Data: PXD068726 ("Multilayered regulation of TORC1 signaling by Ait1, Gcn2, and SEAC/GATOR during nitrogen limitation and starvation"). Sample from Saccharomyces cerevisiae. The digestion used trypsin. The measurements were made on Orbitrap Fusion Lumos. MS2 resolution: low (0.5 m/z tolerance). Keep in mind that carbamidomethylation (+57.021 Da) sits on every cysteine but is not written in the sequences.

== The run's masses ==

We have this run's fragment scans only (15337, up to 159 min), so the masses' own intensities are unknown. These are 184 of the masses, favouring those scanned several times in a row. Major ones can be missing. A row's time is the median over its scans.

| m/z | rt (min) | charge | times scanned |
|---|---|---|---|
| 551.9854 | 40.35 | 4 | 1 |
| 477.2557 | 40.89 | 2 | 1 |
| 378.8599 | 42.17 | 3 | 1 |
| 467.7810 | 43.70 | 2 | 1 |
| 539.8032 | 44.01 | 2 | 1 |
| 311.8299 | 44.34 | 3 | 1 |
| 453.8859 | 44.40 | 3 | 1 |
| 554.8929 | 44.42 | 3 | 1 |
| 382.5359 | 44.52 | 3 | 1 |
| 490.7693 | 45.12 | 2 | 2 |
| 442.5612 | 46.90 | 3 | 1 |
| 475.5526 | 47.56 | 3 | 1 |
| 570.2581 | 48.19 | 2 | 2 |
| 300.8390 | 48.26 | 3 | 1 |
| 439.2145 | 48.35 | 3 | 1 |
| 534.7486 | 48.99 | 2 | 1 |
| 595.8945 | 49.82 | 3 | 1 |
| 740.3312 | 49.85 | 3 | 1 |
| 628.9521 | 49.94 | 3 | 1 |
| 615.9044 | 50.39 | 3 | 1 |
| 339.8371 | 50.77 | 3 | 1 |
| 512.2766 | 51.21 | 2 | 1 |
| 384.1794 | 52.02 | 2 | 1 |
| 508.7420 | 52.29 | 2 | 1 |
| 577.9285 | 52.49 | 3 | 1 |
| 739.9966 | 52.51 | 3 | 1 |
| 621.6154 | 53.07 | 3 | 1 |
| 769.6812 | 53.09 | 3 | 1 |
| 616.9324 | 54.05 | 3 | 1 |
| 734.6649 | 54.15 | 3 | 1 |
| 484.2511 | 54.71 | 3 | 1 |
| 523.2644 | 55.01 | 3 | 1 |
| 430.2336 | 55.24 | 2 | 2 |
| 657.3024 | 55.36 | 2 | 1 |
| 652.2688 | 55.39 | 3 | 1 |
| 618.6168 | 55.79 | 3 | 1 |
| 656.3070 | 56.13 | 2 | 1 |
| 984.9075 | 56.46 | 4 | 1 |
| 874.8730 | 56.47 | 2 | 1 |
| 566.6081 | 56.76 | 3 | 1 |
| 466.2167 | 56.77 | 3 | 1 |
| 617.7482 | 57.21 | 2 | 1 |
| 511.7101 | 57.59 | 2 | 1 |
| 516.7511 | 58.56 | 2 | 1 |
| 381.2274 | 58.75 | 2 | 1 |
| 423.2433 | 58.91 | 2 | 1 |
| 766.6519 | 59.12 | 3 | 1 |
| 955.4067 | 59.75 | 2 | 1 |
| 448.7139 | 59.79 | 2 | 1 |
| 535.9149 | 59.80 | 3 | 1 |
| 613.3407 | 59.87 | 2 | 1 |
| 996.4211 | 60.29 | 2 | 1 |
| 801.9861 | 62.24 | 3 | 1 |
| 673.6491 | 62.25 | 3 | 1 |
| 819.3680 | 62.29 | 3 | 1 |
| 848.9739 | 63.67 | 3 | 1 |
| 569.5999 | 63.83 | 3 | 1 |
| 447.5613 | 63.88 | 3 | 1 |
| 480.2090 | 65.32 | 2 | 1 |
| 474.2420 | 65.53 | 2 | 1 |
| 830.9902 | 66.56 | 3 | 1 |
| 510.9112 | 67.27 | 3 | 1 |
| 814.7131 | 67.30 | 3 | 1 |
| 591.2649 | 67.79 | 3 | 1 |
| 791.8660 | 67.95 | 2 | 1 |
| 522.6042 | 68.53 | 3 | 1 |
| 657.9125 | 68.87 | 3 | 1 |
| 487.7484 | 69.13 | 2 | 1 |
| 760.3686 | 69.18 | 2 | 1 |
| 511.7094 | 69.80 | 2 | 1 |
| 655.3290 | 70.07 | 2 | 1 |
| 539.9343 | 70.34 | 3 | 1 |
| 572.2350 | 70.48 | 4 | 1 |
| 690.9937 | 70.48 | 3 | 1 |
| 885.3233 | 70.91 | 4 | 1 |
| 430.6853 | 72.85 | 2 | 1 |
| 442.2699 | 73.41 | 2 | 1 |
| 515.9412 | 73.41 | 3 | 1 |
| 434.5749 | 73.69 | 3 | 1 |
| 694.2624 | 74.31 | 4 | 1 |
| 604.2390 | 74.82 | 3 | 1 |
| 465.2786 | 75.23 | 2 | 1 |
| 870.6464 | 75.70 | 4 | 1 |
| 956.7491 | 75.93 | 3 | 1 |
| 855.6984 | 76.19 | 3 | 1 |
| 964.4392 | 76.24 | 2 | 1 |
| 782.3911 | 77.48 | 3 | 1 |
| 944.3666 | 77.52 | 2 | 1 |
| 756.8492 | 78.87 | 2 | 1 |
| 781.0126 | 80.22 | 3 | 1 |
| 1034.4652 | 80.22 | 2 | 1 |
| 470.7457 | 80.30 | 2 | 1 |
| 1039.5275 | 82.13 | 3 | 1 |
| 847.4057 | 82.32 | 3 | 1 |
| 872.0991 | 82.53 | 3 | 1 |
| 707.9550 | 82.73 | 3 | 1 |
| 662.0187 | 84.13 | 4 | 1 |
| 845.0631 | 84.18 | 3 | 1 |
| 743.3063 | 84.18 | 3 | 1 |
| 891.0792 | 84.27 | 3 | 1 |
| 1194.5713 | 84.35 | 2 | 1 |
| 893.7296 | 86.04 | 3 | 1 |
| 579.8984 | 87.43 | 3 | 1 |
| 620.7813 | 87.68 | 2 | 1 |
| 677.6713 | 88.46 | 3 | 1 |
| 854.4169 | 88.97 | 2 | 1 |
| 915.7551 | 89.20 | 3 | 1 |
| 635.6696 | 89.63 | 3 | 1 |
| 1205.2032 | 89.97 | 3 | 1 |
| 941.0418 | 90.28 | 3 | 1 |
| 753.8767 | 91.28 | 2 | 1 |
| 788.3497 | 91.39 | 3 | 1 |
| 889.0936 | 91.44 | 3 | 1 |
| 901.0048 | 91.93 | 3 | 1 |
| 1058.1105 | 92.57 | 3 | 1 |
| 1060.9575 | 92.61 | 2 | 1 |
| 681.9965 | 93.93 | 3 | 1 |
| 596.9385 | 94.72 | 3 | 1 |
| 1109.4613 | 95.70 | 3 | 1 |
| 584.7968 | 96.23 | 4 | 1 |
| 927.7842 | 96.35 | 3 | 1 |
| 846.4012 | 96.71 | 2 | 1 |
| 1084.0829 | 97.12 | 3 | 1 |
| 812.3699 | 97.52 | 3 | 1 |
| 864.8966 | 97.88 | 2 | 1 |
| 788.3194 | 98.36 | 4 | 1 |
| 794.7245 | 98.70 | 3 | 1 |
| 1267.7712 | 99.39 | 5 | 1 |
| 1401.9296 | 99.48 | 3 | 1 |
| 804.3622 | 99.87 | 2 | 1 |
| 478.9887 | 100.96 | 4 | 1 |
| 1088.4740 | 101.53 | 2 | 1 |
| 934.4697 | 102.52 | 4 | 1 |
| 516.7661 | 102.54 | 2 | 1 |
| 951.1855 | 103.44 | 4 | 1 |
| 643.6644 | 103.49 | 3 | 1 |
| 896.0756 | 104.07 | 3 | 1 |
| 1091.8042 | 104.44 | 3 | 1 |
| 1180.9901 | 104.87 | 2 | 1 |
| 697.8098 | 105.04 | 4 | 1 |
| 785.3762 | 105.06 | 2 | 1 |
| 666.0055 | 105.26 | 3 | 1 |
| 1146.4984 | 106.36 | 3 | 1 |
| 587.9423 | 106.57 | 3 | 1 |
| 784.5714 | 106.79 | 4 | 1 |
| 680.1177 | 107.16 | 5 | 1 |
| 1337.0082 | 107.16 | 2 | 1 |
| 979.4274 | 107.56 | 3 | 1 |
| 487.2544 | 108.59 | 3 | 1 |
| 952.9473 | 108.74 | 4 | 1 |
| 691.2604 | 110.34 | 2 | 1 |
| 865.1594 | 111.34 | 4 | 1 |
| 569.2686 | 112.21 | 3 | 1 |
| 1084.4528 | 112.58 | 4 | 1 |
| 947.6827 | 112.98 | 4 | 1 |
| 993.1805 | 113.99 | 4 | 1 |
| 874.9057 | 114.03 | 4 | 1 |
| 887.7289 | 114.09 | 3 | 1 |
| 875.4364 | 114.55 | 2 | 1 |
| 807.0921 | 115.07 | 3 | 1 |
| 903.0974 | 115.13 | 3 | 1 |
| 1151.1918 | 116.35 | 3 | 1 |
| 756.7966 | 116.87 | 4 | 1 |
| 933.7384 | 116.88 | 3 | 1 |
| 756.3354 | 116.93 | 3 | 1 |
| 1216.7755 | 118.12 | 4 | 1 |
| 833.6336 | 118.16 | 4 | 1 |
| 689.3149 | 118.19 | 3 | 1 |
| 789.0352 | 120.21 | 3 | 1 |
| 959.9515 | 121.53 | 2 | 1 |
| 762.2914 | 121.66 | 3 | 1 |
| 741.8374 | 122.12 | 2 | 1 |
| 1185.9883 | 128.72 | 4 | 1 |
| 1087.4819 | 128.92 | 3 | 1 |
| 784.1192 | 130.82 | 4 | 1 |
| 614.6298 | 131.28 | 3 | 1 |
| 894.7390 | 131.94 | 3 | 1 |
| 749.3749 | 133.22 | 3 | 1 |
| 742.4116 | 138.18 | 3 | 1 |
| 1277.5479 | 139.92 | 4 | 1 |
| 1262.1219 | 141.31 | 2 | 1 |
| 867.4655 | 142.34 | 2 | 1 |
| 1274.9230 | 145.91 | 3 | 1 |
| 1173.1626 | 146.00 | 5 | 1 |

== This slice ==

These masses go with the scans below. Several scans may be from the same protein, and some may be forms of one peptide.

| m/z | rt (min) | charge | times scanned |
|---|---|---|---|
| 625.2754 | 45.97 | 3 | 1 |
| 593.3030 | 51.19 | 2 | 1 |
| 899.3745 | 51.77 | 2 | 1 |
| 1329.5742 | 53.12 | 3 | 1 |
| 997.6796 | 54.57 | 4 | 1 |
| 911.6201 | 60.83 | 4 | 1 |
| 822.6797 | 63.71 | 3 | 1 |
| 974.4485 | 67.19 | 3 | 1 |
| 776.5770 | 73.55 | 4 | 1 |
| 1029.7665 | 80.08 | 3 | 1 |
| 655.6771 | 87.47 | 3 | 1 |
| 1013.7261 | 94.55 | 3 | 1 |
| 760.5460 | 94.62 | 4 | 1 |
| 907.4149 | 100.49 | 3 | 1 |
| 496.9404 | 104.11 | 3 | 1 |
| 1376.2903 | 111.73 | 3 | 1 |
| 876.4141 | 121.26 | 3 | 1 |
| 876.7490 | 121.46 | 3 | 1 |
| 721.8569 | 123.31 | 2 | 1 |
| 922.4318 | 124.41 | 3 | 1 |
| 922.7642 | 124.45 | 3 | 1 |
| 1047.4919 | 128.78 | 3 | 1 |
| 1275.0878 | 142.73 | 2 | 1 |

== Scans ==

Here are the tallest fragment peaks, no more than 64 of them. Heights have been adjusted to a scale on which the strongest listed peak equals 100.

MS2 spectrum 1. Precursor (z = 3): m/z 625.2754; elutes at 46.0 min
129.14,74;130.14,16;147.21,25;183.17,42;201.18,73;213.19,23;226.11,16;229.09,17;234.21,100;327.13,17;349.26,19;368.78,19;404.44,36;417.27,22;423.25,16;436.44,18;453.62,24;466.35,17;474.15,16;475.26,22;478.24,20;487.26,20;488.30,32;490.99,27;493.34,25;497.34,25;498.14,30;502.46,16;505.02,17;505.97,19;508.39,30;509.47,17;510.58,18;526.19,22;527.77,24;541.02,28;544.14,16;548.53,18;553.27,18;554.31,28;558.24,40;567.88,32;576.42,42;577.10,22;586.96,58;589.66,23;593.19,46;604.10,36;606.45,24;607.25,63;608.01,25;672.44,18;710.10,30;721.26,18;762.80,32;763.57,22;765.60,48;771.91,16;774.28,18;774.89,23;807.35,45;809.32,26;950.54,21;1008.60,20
Match: EVET(ph)EKEEVKEDDSK [99%]
Source protein: H/ACA ribonucleoprotein complex subunit CBF5 (CBF5, P33322)
Marked peaks: y(1) 147.21, y(2) 234.21, y(3) 349.26, y(5) 593.19, y(6) 721.26, y(8)^2 475.26, y(10)^2 604.10, b(2) 229.09, b(8)^2 527.77, y(1)-18 129.14, y(12)-98^2 710.10, b(13)-98^2 771.91, a(2) 201.18

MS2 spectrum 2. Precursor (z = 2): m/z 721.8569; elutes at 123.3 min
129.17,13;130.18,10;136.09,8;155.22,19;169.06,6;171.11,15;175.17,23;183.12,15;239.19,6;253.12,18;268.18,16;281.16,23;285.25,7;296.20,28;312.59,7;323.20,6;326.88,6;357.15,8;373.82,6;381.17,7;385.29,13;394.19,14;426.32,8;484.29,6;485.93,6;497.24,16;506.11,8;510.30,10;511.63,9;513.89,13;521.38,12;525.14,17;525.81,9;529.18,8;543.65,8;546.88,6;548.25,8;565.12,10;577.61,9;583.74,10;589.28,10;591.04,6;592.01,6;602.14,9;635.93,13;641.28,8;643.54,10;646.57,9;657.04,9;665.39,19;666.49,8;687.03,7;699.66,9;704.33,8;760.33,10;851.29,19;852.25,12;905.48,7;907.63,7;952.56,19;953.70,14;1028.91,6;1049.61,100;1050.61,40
Match: S(ph)LLPTGEYIVDR [99%]
Source protein: Oligomycin resistance ATP-dependent permease YOR1 (YOR1, P53049)
Marked peaks: y(1) 175.17, y(5) 665.39, y(7)^2 426.32, y(8) 952.56, y(9) 1049.61, b(2) 281.16, b(3) 394.19, y(4)-18 484.29, b(2)-98 183.12, b(3)-98 296.20, b(7)-18 760.33, a(2) 253.12, imm(Y) 136.09, y(5) 13C 666.49, y(8) 13C 953.70, y(9) 13C 1050.61

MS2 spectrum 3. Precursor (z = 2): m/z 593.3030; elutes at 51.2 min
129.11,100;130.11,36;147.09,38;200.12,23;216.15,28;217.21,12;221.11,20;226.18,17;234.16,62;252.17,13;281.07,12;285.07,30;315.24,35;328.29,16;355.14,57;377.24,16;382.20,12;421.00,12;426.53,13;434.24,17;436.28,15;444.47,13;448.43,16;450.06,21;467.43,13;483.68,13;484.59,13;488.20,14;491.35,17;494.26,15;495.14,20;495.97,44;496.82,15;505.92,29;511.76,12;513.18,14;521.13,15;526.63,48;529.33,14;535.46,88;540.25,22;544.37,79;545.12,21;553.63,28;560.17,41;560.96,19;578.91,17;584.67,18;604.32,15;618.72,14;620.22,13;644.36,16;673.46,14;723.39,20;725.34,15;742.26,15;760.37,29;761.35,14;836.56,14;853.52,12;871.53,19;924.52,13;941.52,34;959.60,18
Match: KAQS(ph)SLGSISK [65%]; or KAQSS(ph)LGSISK [35%]
Too few site-determining ions to place the modification firmly.
Source protein: Rho-type GTPase-activating protein 2 (RGA2, Q06407)
Marked peaks for the leading candidate: y(1) 147.09, y(2) 234.16, y(4) 434.24, y(5) 491.35, y(6) 604.32, y(10)^2 529.33, b(2) 200.12, b(3) 328.29, b(4) 495.14, y(1)-18 129.11, y(2)-18 216.15, y(8)-98 760.37, y(10)-98 959.60, b(10)-98 941.52, precursor-98^2 544.37, y(8)-98 13C 761.35

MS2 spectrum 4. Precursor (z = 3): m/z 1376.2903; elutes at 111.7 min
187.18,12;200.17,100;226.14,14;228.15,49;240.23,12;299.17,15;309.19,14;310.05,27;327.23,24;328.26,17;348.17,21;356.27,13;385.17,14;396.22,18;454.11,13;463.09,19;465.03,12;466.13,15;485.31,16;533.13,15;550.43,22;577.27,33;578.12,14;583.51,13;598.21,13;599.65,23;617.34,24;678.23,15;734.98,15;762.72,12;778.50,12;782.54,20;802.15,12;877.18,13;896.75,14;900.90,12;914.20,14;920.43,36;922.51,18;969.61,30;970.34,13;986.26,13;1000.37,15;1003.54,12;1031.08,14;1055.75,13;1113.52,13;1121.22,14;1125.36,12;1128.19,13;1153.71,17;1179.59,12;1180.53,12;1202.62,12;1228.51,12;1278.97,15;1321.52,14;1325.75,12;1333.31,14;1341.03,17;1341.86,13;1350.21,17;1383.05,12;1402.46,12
Match: NLVSSNEDQQLTPQVLVSQERDESS(ph)LNDNNDNDNSK with an M+1 precursor [40%]; or NLVSSNEDQQLTPQVLVSQERDES(ph)SLNDNNDNDNSK with an M+1 precursor [30%]; or NLVSSNEDQQLTPQVLVS(ph)QERDESSLNDNNDNDNSK with an M+1 precursor [20%]
Too few site-determining ions to place the modification firmly.
Source protein: Rho-type GTPase-activating protein 2 (RGA2, Q06407)
Marked peaks for the leading candidate: y(3) 348.17, y(4) 463.09, y(5) 577.27, y(8) 920.43, b(2) 228.15, b(3) 327.23, b(3)-18 309.19, b(4)-18 396.22, a(2) 200.17, y(5) 13C 578.12

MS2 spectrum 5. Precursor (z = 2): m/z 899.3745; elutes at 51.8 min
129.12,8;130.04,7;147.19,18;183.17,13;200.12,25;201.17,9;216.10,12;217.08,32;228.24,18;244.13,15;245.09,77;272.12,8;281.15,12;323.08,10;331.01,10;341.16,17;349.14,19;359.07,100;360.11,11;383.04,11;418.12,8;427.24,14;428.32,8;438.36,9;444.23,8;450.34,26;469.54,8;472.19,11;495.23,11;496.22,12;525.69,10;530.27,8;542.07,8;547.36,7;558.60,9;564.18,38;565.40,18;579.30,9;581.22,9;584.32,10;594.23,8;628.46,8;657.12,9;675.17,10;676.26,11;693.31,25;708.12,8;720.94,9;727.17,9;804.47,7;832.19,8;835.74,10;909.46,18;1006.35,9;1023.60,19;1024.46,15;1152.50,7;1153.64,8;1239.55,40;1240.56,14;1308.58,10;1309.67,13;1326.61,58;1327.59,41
Match: DENISSENSEENTSDK [99%]
Source protein: Mitochondrial intermembrane space import and assembly protein 40 (MIA40, P36046)
Marked peaks: y(1) 147.19, y(3) 349.14, y(4) 450.34, y(5) 564.18, y(6) 693.31, y(8) 909.46, y(9) 1023.60, y(10) 1152.50, y(11) 1239.55, y(12) 1326.61, b(2) 245.09, b(3) 359.07, b(4) 472.19, y(1)-18 129.12, y(5)-17 547.36, y(7)-18 804.47, y(12)-18 1308.58, b(3)-18 341.16, a(2) 217.08, a(4) 444.23, b(3) 13C 360.11, y(9) 13C 1024.46, y(11) 13C 1240.56, y(12) 13C 1327.59

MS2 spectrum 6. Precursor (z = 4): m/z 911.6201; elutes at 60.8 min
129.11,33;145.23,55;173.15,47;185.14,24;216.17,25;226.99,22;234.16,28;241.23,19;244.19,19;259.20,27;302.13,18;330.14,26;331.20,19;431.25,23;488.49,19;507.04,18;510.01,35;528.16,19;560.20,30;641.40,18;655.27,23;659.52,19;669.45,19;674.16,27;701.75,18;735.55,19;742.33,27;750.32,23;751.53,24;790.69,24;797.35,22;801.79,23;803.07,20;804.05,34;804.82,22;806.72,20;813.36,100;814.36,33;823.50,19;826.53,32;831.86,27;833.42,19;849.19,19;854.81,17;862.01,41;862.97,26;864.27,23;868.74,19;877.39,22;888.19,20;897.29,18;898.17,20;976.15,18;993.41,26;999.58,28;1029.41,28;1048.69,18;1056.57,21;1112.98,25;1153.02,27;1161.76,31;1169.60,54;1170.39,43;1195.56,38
Match: TAEEELSSGGEQSPENEDDNNSKSDENGDDNDSK with an M+1 precursor [85%]
Source protein: Mitochondrial intermembrane space import and assembly protein 40 (MIA40, P36046)
Marked peaks: y(2) 234.16, y(7) 750.32, y(8) 864.27, y(9) 993.41, y(11) 1195.56, y(16)^2 877.39, y(18)^2 999.58, y(19)^2 1056.57, y(21)^2 1169.60, b(2) 173.15, b(3) 302.13, b(4) 431.25, b(17)^2 888.19, y(1)-18 129.11, b(6)-18 655.27, b(7)-18 742.33, a(2) 145.23, y(2)-18 or b(4)^2 216.17, b(5) or y(5)-18 560.20

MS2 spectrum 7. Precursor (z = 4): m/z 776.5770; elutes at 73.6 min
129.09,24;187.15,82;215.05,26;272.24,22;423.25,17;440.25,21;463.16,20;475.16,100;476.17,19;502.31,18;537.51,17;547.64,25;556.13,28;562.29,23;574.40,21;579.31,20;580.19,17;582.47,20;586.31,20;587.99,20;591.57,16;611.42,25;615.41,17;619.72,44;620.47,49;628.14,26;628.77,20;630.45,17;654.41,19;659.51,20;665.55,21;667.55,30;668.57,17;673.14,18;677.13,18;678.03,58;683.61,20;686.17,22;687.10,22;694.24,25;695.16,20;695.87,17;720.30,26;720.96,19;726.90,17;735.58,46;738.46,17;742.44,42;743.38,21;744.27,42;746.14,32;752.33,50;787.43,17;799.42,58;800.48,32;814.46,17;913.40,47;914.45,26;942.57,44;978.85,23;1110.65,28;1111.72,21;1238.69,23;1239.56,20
Match: ESVHNHS(ph)DGDDVDIPM(ox)DDSPVNEEARK [55%]; or ES(ph)VHNHSDGDDVDIPM(ox)DDSPVNEEARK [35%]
Too few site-determining ions to place the modification firmly.
Source protein: Serine/arginine (SR)-type shuttling mRNA binding protein HRB1 (HRB1, P38922)
Marked peaks for the leading candidate: y(6) 746.14, y(7)^2 423.25, y(8) 942.57, y(11)^2 630.45, b(13)^2 744.27, y(1)-18 129.09, precursor-98^4 752.33

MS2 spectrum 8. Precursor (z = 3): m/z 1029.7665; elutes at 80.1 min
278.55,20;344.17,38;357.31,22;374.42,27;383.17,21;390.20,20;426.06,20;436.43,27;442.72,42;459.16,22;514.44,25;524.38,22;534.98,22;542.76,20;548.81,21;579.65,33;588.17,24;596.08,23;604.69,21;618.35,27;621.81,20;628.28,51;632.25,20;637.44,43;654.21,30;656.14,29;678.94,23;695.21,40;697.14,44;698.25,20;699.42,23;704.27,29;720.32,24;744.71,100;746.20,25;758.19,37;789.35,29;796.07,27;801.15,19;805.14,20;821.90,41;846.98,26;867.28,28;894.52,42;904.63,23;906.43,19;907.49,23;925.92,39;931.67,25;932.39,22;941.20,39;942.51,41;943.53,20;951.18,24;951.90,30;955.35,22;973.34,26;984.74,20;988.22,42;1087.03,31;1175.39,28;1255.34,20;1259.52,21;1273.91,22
Match: ESVHNHS(ph)DGDDVDIPMDDSPVNEEARK [75%]; or ES(ph)VHNHSDGDDVDIPMDDSPVNEEARK [15%]
Too few site-determining ions to place the modification firmly.
Source protein: Serine/arginine (SR)-type shuttling mRNA binding protein HRB1 (HRB1, P38922)
Marked peaks for the leading candidate: y(3) 374.42, y(5) 632.25, y(6) 746.20, y(8) 942.51, y(11) 1259.52, b(6) 704.27, b(7)^2 436.43, b(10)^2 579.65, b(11)^2 637.44, y(3)-17 357.31, b(11)-98 1175.39, b(11)-18 1255.34, b(11)-98^2 588.17, b(13)-98^2 695.21, y(13)^2 or b(13)^2 744.71, y(14)^2 or b(14)^2 801.15, y(8) 13C 943.53

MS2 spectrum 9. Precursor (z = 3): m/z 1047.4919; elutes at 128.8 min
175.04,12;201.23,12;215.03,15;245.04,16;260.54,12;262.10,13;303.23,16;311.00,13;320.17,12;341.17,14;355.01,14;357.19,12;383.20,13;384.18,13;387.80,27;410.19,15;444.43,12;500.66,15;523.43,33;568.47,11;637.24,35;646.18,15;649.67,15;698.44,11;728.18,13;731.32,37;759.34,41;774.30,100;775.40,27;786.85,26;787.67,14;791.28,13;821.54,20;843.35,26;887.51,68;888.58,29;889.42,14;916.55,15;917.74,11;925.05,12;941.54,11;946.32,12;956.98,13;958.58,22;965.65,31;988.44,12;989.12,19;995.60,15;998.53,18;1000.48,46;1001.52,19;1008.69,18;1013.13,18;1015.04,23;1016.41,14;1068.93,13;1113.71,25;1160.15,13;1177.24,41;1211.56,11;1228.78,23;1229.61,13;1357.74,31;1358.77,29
Match: YRTGPAIQEES(ph)DNEIEDLLIHNFNSR [98%]
Source protein: Zinc finger protein LEE1 (LEE1, Q02799)
Marked peaks: y(1) 175.04, y(2) 262.10, y(4) 523.43, y(5) 637.24, y(6) 774.30, y(6)^2 387.80, y(8) 1000.48, y(9) 1113.71, y(10) 1228.78, y(11) 1357.74, b(2) 320.17, b(6) 646.18, b(7) 759.34, b(9) 1016.41, y(10)-17 1211.56, b(2)-17 303.23, b(14)-98^2 786.85, b(15)-98^2 843.35, b(17)-98^2 965.65, b(8)^2 or y(7)^2 444.43, y(7) or b(8) 887.51, y(16)^2 or b(9)-18 998.53, y(6) 13C 775.40, y(8) 13C 1001.52, y(10) 13C 1229.61, y(11) 13C 1358.77

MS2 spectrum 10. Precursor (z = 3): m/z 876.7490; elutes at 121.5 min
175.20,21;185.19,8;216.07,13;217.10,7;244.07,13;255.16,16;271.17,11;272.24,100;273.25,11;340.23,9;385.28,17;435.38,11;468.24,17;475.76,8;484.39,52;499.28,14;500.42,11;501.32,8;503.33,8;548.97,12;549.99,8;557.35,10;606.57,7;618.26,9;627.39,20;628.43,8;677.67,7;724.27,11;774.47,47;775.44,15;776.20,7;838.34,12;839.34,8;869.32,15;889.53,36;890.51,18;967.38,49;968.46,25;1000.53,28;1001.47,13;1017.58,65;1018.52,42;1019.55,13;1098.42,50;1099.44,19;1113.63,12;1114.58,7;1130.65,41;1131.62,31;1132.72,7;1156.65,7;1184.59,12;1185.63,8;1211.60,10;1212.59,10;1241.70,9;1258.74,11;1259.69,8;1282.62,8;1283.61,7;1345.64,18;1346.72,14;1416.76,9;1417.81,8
Match: RNS(ph)QSANEMLASQIQDFQNIPR with an M+1 precursor [75%]; or RNSQS(ph)ANEMLASQIQDFQNIPR with an M+1 precursor [20%]
Too few site-determining ions to place the modification firmly.
Source protein: Zinc finger protein LEE1 (LEE1, Q02799)
Marked peaks for the leading candidate: y(1) 175.20, y(2) 272.24, y(3) 385.28, y(4) 499.28, y(5) 627.39, y(6) 774.47, y(7) 889.53, y(8) 1017.58, y(9) 1130.65, y(10) 1258.74, y(11) 1345.64, y(12) 1416.76, b(2) 271.17, b(6) 724.27, b(7) 838.34, b(8) 967.38, b(8)^2 484.39, b(9) 1098.42, b(10) 1211.60, b(10)^2 606.57, b(11) 1282.62, y(2)-17 255.16, y(10)-17 1241.70, b(3)-98 340.23, b(4)-98 468.24, b(8)-98 869.32, b(8)-98^2 435.38, b(10)-98^2 557.35, b(11)-98 1184.59, y(8)-17 or b(9)-98 1000.53, y(5) 13C 628.43, y(6) 13C 775.44, y(7) 13C 890.51, b(8) 13C 968.46, y(8) 13C 1018.52, b(9) 13C 1099.44, y(9) 13C 1131.62, b(11)-98 13C 1185.63, b(10) 13C 1212.59, y(10) 13C 1259.69, b(11) 13C 1283.61, y(11) 13C 1346.72, y(12) 13C 1417.81

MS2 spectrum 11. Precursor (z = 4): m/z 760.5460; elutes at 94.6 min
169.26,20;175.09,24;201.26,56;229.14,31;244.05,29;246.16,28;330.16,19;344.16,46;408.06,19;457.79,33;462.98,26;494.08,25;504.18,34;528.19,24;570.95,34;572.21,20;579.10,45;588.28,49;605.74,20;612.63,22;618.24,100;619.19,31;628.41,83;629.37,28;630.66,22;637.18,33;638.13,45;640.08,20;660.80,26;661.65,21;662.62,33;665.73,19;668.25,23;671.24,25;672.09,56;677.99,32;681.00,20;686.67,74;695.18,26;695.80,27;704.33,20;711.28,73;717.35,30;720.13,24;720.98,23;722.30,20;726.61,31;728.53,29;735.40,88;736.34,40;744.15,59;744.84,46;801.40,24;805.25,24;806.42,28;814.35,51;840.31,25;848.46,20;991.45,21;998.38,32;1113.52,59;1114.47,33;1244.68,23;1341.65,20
Match: ESVHNHS(ph)DGDDVDIPMDDS(ph)PVNEEAR [75%]; or ES(ph)VHNHSDGDDVDIPMDDS(ph)PVNEEAR [25%]
Too few site-determining ions to place the modification firmly.
Source protein: Serine/arginine (SR)-type shuttling mRNA binding protein HRB1 (HRB1, P38922)
Marked peaks for the leading candidate: y(1) 175.09, y(2) 246.16, y(4) 504.18, y(5) 618.24, y(6) 717.35, y(7) 814.35, b(6) 704.33, b(8)^2 494.08, b(11)^2 637.18, b(12)^2 686.67, b(13)^2 744.15, y(9)-98 998.38, y(12)-98 1341.65, y(12)-98^2 671.24, b(11)-98^2 588.28, b(13)-98^2 695.18, b(19)^2 or y(10)-98 1113.52, y(5) 13C 619.19

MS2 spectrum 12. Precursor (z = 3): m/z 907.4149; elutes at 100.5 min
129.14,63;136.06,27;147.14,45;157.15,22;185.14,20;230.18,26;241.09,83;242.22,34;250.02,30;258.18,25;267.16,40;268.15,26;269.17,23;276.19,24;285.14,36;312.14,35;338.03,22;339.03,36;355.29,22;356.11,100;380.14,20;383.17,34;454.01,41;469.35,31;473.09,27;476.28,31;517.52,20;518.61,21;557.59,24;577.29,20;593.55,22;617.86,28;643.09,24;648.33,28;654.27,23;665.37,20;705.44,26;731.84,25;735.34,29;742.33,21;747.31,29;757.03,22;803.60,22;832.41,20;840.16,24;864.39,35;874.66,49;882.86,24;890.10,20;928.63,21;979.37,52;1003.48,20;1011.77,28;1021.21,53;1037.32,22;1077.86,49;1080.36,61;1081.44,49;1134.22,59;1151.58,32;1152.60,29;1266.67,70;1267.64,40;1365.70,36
Match: ST(ph)NALLEDDSTKVDATDESATSLEK [80%]; or S(ph)TNALLEDDSTKVDATDESATSLEK [20%]
Too few site-determining ions to place the modification firmly.
Source protein: Rho-type GTPase-activating protein 2 (RGA2, Q06407)
Marked peaks for the leading candidate: y(1) 147.14, y(2) 276.19, y(4) 476.28, y(5) 577.29, y(6) 648.33, y(7) 735.34, y(8) 864.39, y(9) 979.37, y(10) 1080.36, y(11) 1151.58, y(12) 1266.67, y(13) 1365.70, y(14)^2 747.31, y(19)^2 1021.21, y(20)^2 1077.86, y(21)^2 1134.22, b(3) 383.17, b(4) 454.01, b(19)^2 1037.32, y(1)-18 129.14, y(2)-18 258.18, y(16)-18^2 832.41, y(17)-18^2 890.10, b(3)-98 285.14, b(4)-98 356.11, b(5)-98 469.35, a(2) 241.09, precursor-98^3 874.66, y(10) 13C 1081.44, y(11) 13C 1152.60, y(12) 13C 1267.64

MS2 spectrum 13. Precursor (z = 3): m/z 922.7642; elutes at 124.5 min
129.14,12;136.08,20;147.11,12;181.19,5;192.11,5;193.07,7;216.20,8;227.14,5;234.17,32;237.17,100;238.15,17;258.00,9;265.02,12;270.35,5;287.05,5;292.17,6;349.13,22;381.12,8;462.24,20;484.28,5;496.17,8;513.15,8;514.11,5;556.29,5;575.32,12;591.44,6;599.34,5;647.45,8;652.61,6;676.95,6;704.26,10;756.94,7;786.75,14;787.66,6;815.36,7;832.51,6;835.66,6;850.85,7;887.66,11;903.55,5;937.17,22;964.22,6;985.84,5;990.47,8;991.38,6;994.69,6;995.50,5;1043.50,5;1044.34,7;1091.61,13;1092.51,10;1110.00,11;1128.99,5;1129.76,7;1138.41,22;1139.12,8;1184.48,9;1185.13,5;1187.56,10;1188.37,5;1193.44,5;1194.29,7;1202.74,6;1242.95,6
Match: TYQGTEDVSDARS(ph)AITSAQELLDSK with an M+1 precursor [85%]; or TYQGTEDVS(ph)DARSAITSAQELLDSK with an M+1 precursor [10%]
Too few site-determining ions to place the modification firmly.
Source protein: Tubulin-specific chaperone A (RBL2, P48606)
Marked peaks for the leading candidate: y(1) 147.11, y(2) 234.17, y(3) 349.13, y(4) 462.24, y(5) 575.32, y(6) 704.26, y(7) 832.51, y(8) 903.55, y(9) 990.47, y(10) 1091.61, y(19)^2 1043.50, b(2) 265.02, y(1)-18 129.14, y(2)-18 216.20, y(7)-17 815.36, y(15)-98^2 786.75, y(17)-98^2 887.66, y(18)-98^2 937.17, y(19)-98^2 994.69, y(21)-98^2 1110.00, a(2) 237.17, imm(Y) 136.08, y(9) 13C 991.38, y(10) 13C 1092.51

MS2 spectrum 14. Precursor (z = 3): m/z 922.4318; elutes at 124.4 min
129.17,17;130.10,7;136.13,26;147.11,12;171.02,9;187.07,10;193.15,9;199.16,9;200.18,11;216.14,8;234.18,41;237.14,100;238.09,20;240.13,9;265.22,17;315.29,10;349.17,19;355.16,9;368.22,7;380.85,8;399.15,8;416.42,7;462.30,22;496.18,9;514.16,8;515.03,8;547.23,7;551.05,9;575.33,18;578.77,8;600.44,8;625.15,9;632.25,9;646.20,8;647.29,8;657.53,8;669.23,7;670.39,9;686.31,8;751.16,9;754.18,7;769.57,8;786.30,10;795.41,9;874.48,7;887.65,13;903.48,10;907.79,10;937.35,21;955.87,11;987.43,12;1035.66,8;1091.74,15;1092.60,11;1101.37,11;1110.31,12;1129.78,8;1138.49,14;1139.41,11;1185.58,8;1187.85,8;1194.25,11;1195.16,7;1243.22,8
Match: TYQGTEDVSDARS(ph)AITSAQELLDSK [65%]; or TYQGTEDVS(ph)DARSAITSAQELLDSK [15%]; or TYQGTEDVSDARSAITS(ph)AQELLDSK [10%]; or TYQGTEDVSDARSAIT(ph)SAQELLDSK [5%]
Too few site-determining ions to place the modification firmly.
Source protein: Tubulin-specific chaperone A (RBL2, P48606)
Marked peaks for the leading candidate: y(1) 147.11, y(2) 234.18, y(3) 349.17, y(4) 462.30, y(5) 575.33, y(8) 903.48, b(2) 265.22, b(7) 795.41, y(1)-18 129.17, y(2)-18 216.14, y(6)-18 686.31, y(14)-98^2 751.16, y(17)-98^2 887.65, a(2) 237.14, imm(Y) 136.13

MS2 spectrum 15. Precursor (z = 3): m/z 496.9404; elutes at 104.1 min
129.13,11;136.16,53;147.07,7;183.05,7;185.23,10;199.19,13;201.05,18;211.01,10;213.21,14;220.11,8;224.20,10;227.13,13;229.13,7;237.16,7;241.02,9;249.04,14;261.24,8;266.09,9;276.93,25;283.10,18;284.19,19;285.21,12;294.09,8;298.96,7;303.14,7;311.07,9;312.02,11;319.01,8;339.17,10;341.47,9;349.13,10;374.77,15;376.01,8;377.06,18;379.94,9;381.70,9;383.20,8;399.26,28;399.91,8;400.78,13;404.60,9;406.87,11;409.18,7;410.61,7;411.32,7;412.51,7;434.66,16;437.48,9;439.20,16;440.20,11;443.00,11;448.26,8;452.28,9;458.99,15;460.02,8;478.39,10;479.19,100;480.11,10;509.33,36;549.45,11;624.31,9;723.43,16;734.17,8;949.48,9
Match: unassigned

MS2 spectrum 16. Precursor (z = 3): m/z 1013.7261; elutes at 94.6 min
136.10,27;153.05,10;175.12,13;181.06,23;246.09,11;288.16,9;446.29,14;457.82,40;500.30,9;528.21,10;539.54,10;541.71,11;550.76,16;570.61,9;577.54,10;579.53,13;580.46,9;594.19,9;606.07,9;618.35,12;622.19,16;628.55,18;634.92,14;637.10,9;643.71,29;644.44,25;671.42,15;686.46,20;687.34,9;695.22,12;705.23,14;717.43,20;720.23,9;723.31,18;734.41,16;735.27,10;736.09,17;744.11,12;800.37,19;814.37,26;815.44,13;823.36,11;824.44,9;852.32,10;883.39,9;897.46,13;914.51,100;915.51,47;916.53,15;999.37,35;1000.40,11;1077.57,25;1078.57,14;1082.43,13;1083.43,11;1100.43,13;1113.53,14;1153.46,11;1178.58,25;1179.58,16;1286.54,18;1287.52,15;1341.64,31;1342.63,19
Match: ES(ph)VHNHSDGDDVDIPMDDS(ph)PVNEEAR [50%]; or ESVHNHS(ph)DGDDVDIPMDDS(ph)PVNEEAR [50%]
Too few site-determining ions to place the modification firmly.
Source protein: Serine/arginine (SR)-type shuttling mRNA binding protein HRB1 (HRB1, P38922)
Marked peaks for the leading candidate: y(1) 175.12, y(2) 246.09, y(5) 618.35, y(6) 717.43, y(7) 814.37, y(17)^2 999.37, b(16)^2 914.51, y(12)-98 1341.64, b(6)-98 686.46, b(15)-98^2 800.37, y(10)-98 or b(19)^2 1113.53, b(6)-98 13C 687.34, y(7) 13C 815.44

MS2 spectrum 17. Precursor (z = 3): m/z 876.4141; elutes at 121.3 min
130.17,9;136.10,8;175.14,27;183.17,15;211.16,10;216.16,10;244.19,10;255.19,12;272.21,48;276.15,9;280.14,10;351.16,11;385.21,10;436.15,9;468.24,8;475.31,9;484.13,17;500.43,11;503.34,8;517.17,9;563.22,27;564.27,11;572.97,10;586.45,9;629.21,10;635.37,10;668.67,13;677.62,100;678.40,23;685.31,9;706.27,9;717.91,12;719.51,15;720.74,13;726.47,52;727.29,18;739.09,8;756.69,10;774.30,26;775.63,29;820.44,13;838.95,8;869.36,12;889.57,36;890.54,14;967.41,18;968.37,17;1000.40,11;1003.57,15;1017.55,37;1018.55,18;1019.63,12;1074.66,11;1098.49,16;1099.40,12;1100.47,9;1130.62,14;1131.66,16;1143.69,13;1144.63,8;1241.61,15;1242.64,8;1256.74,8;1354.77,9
Match: RNS(ph)QSANEMLASQIQDFQNIPR [75%]; or RNSQS(ph)ANEMLASQIQDFQNIPR [20%]
Too few site-determining ions to place the modification firmly.
Source protein: Zinc finger protein LEE1 (LEE1, Q02799)
Marked peaks for the leading candidate: y(1) 175.14, y(2) 272.21, y(3) 385.21, y(7) 889.57, y(8) 1017.55, y(9) 1130.62, b(2)^2 136.10, b(8) 967.41, b(8)^2 484.13, b(9) 1098.49, b(12)^2 685.31, y(2)-17 255.19, b(4)-98 468.24, b(6)-18 706.27, b(8)-98 869.36, y(7) 13C 890.54, y(8) 13C 1018.55, b(9) 13C 1099.40

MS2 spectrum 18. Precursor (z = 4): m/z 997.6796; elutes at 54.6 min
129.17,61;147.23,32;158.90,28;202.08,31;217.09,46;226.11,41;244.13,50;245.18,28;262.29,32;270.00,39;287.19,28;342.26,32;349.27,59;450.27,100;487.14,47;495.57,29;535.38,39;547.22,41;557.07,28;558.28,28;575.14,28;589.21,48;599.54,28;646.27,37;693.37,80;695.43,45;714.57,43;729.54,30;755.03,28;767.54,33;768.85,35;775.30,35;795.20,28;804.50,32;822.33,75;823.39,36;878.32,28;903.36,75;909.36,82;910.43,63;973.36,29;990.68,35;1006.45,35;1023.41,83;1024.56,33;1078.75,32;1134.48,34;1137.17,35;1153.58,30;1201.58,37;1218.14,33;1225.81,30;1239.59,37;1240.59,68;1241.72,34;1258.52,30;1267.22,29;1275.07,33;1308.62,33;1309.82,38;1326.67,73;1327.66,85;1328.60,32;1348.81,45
Match: VSTKDDEQSNEDNATANN(deam)QKDENISSENSEENTSDK [25%]; or VSTKDDEQSNEDNATAN(deam)NQKDENISSENSEENTSDK [20%]; or VSTKDDEQSNEDNATANNQ(deam)KDENISSENSEENTSDK [20%]; or VSTKDDEQSNEDN(deam)ATANNQKDENISSENSEENTSDK [15%]
Too few site-determining ions to place the modification firmly.
Source protein: Mitochondrial intermembrane space import and assembly protein 40 (MIA40, P36046), if the peptide is right
Marked peaks for the leading candidate: y(1) 147.23, y(2) 262.29, y(3) 349.27, y(4) 450.27, y(6) 693.37, y(7) 822.33, y(8) 909.36, y(9) 1023.41, y(11) 1239.59, y(12) 1326.67, b(6) 646.27, b(7) 775.30, b(8) 903.36, b(9)^2 495.57, b(14)^2 767.54, b(21)^2 1153.58, b(22)^2 1218.14, b(23)^2 1275.07, b(9)-17 973.36, y(7) 13C 823.39, y(9) 13C 1024.56

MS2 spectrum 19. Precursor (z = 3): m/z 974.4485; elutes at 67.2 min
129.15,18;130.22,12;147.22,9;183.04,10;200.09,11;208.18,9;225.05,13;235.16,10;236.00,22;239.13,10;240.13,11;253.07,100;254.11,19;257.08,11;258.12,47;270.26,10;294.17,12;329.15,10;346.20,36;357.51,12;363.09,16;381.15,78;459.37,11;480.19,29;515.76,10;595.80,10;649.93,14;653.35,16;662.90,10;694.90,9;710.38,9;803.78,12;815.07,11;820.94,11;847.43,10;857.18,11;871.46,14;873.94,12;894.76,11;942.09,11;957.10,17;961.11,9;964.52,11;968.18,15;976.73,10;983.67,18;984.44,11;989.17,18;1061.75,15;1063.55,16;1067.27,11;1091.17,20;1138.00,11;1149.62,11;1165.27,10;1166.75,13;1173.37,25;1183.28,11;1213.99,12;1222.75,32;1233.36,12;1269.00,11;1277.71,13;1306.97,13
Match: DHQVGDLESQQRS(ph)PNSSSGGTTNIAQK [55%]; or DHQVGDLESQQRSPNS(ph)SSGGTTNIAQK [15%]; or DHQVGDLES(ph)QQRSPNSSSGGTTNIAQK [10%]; or DHQVGDLESQQRSPNSSSGGT(ph)TNIAQK [5%]
Too few site-determining ions to place the modification firmly.
Source protein: Rho-type GTPase-activating protein 2 (RGA2, Q06407)
Marked peaks for the leading candidate: y(1) 147.22, y(3) 346.20, y(4) 459.37, y(11) 1063.55, b(2) 253.07, b(3) 381.15, b(4) 480.19, y(2)-17 258.12, y(3)-17 329.15, y(9)-18 871.46, b(2)-18 235.16, b(3)-18 363.09, b(18)-98^2 968.18, b(23)-98^2 1183.28, a(2) 225.05, precursor-98^3 942.09

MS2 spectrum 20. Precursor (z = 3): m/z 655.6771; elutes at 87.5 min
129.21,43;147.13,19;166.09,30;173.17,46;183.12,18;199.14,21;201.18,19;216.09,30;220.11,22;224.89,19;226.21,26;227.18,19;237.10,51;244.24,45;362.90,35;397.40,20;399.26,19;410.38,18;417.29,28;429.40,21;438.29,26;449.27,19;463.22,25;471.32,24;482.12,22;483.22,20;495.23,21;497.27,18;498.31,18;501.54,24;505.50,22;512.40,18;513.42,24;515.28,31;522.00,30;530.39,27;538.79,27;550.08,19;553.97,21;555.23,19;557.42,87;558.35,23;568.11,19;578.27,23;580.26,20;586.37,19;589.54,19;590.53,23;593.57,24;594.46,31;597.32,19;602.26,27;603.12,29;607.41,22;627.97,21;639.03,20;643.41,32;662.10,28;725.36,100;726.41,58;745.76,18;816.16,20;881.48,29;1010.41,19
Match: VHDELPS(ph)PGKVPLSPSPK with an M+1 precursor [98%]
Source protein: Rho-type GTPase-activating protein 2 (RGA2, Q06407)
Marked peaks: y(1) 147.13, y(2) 244.24, y(5) 515.28, y(10)^2 505.50, y(11)^2 553.97, b(2) 237.10, b(5) 594.46, y(1)-18 129.21, y(2)-18 226.21, b(4)-18 463.22, b(8)-98^2 429.40, b(10)-98^2 522.00, y(7) or b(13)^2 725.36

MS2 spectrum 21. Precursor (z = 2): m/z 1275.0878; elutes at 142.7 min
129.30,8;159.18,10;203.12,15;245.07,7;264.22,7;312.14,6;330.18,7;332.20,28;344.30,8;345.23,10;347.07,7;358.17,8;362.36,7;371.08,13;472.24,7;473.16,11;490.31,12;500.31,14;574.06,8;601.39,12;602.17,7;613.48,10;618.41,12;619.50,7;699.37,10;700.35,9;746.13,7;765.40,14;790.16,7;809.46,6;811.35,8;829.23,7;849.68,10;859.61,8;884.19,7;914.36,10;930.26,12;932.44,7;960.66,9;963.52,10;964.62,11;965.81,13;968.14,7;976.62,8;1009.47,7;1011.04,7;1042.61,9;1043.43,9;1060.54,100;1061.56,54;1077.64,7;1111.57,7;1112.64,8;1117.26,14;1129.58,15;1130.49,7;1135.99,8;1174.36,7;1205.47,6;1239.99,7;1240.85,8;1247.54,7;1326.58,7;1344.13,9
Match: SVSDELDTFLSQS(ph)PPTFQQQSK [60%]; or SVSDELDTFLS(ph)QSPPTFQQQSK [20%]; or SVSDELDT(ph)FLSQSPPTFQQQSK [5%]
Too few site-determining ions to place the modification firmly.
Source protein: Carbon catabolite-derepressing protein kinase (SNF1, P06782)
Marked peaks for the leading candidate: y(3) 362.36, y(4) 490.31, y(5) 618.41, y(6) 765.40, y(8) 963.52, y(9) 1060.54, y(3)-18 344.30, y(3)-17 345.23, y(4)-18 472.24, y(4)-17 473.16, y(5)-17 601.39, y(9)-18 1042.61, y(10)-98 1129.58, b(4)-18 371.08, b(5)-18 500.31, a(2) 159.18, y(9) 13C 1061.56, y(10)-98 13C 1130.49

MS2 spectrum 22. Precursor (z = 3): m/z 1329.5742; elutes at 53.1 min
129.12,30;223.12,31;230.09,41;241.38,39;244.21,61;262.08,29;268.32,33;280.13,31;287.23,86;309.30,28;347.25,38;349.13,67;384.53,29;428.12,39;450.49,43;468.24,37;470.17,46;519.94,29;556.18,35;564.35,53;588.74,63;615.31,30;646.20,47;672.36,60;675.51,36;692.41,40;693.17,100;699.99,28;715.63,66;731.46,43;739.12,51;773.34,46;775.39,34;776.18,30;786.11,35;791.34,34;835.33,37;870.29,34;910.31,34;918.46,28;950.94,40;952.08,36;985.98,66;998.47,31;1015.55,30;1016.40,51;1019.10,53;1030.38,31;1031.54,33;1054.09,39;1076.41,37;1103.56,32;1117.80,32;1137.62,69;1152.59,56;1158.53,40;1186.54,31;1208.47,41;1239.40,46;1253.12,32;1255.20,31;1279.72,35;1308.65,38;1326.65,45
Compared with scan 5, the neutral mass is about 2188.97 Da heavier. Recurring here: scan 5's y(3), y(5), y(6), y(10), y(11) and y(12).
Match: VSTKDDEQSNEDNATANNQKDENISSENSEENTSDK [90%]
Source protein: Mitochondrial intermembrane space import and assembly protein 40 (MIA40, P36046)
Marked peaks: y(2) 262.08, y(3) 349.13, y(5) 564.35, y(6) 693.17, y(10) 1152.59, y(11) 1239.40, y(12) 1326.65, b(6) 646.20, b(7) 775.39, b(19)^2 1031.54, y(1)-18 129.12

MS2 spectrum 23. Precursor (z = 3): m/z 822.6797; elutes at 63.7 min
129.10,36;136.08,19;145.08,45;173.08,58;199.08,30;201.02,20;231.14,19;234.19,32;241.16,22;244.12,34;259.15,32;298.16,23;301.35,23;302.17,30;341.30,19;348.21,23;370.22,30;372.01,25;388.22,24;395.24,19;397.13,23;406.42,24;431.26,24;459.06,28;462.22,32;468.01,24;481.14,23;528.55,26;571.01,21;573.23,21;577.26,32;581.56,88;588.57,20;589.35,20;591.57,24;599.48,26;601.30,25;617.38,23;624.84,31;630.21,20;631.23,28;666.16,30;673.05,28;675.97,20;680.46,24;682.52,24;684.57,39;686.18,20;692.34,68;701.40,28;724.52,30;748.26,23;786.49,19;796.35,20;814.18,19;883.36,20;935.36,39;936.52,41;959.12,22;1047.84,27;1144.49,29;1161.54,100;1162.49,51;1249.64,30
Match: TAEEELSSGGEQSPENEDDNNSK [99%]
Source protein: Mitochondrial intermembrane space import and assembly protein 40 (MIA40, P36046)
Marked peaks: y(2) 234.19, y(3) 348.21, y(4) 462.22, y(5) 577.26, y(6) 692.34, y(8) 935.36, y(10) 1161.54, y(11)^2 624.84, b(2) 173.08, b(3) 302.17, b(4) 431.26, y(1)-18 129.10, y(10)-17 1144.49, b(18)-18^2 936.52, a(2) 145.08, y(10) 13C 1162.49

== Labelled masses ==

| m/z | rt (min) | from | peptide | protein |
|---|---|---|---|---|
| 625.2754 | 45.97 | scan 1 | EVET(ph)EKEEVKEDDSK | CBF5 |
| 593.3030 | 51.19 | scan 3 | KAQS(ph)SLGSISK (site uncertain) | RGA2 |
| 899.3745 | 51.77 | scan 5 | DENISSENSEENTSDK | MIA40 |
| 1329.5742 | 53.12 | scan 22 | VSTKDDEQSNEDNATANNQKDENISSENSEENTSDK | MIA40 |
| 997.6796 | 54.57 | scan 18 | VSTKDDEQSNEDNATANN(deam)QKDENISSENSEENTSDK (only a guess) | MIA40, if the peptide is right |
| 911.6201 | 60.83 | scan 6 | TAEEELSSGGEQSPENEDDNNSKSDENGDDNDSK with an M+1 precursor | MIA40 |
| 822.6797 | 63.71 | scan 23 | TAEEELSSGGEQSPENEDDNNSK | MIA40 |
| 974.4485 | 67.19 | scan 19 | DHQVGDLESQQRS(ph)PNSSSGGTTNIAQK (site uncertain) | RGA2 |
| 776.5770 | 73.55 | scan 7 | ESVHNHS(ph)DGDDVDIPM(ox)DDSPVNEEARK (site uncertain) | HRB1 |
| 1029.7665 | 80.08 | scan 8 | ESVHNHS(ph)DGDDVDIPMDDSPVNEEARK (site uncertain) | HRB1 |
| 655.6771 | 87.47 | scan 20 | VHDELPS(ph)PGKVPLSPSPK with an M+1 precursor | RGA2 |
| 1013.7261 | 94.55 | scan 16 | ES(ph)VHNHSDGDDVDIPMDDS(ph)PVNEEAR (site uncertain) | HRB1 |
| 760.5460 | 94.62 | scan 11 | ESVHNHS(ph)DGDDVDIPMDDS(ph)PVNEEAR (site uncertain) | HRB1 |
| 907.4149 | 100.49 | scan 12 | ST(ph)NALLEDDSTKVDATDESATSLEK (site uncertain) | RGA2 |
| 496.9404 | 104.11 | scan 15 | unknown | - |
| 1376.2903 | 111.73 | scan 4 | NLVSSNEDQQLTPQVLVSQERDESS(ph)LNDNNDNDNSK with an M+1 precursor (site uncertain) | RGA2 |
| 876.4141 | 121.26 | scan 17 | RNS(ph)QSANEMLASQIQDFQNIPR (site uncertain) | LEE1 |
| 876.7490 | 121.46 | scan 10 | RNS(ph)QSANEMLASQIQDFQNIPR with an M+1 precursor (site uncertain) | LEE1 |
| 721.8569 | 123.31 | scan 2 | S(ph)LLPTGEYIVDR | YOR1 |
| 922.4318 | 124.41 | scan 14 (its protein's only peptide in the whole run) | TYQGTEDVSDARS(ph)AITSAQELLDSK (site uncertain) | RBL2 (rests on one peptide) |
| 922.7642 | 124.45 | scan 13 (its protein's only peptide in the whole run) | TYQGTEDVSDARS(ph)AITSAQELLDSK with an M+1 precursor (site uncertain) | RBL2 (rests on one peptide) |
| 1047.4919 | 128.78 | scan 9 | YRTGPAIQEES(ph)DNEIEDLLIHNFNSR | LEE1 |
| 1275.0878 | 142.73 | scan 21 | SVSDELDTFLSQS(ph)PPTFQQQSK (site uncertain) | SNF1 |

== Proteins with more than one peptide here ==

- Scans 3, 4, 12, 19 and 20: 5 peptides of Rho-type GTPase-activating protein 2 (RGA2, Q06407). These scans cover residues 180-215, 520-530, 592-616, 721-747 and 757-774 of its 1009 residues.
- Scans 5, 6, 22 and 23: 4 peptides of Mitochondrial intermembrane space import and assembly protein 40 (MIA40, P36046). These scans cover residues 82-115 and 162-197 of its 403 residues. Scan 18 may belong here too.
- Scans 7, 8, 11 and 16: 2 peptides of Serine/arginine (SR)-type shuttling mRNA binding protein HRB1 (HRB1, P38922). These scans cover residues 337-363 of its 454 residues.
- Scans 9, 10 and 17: 2 peptides of Zinc finger protein LEE1 (LEE1, Q02799). These scans cover residues 19-40 and 272-297 of its 301 residues.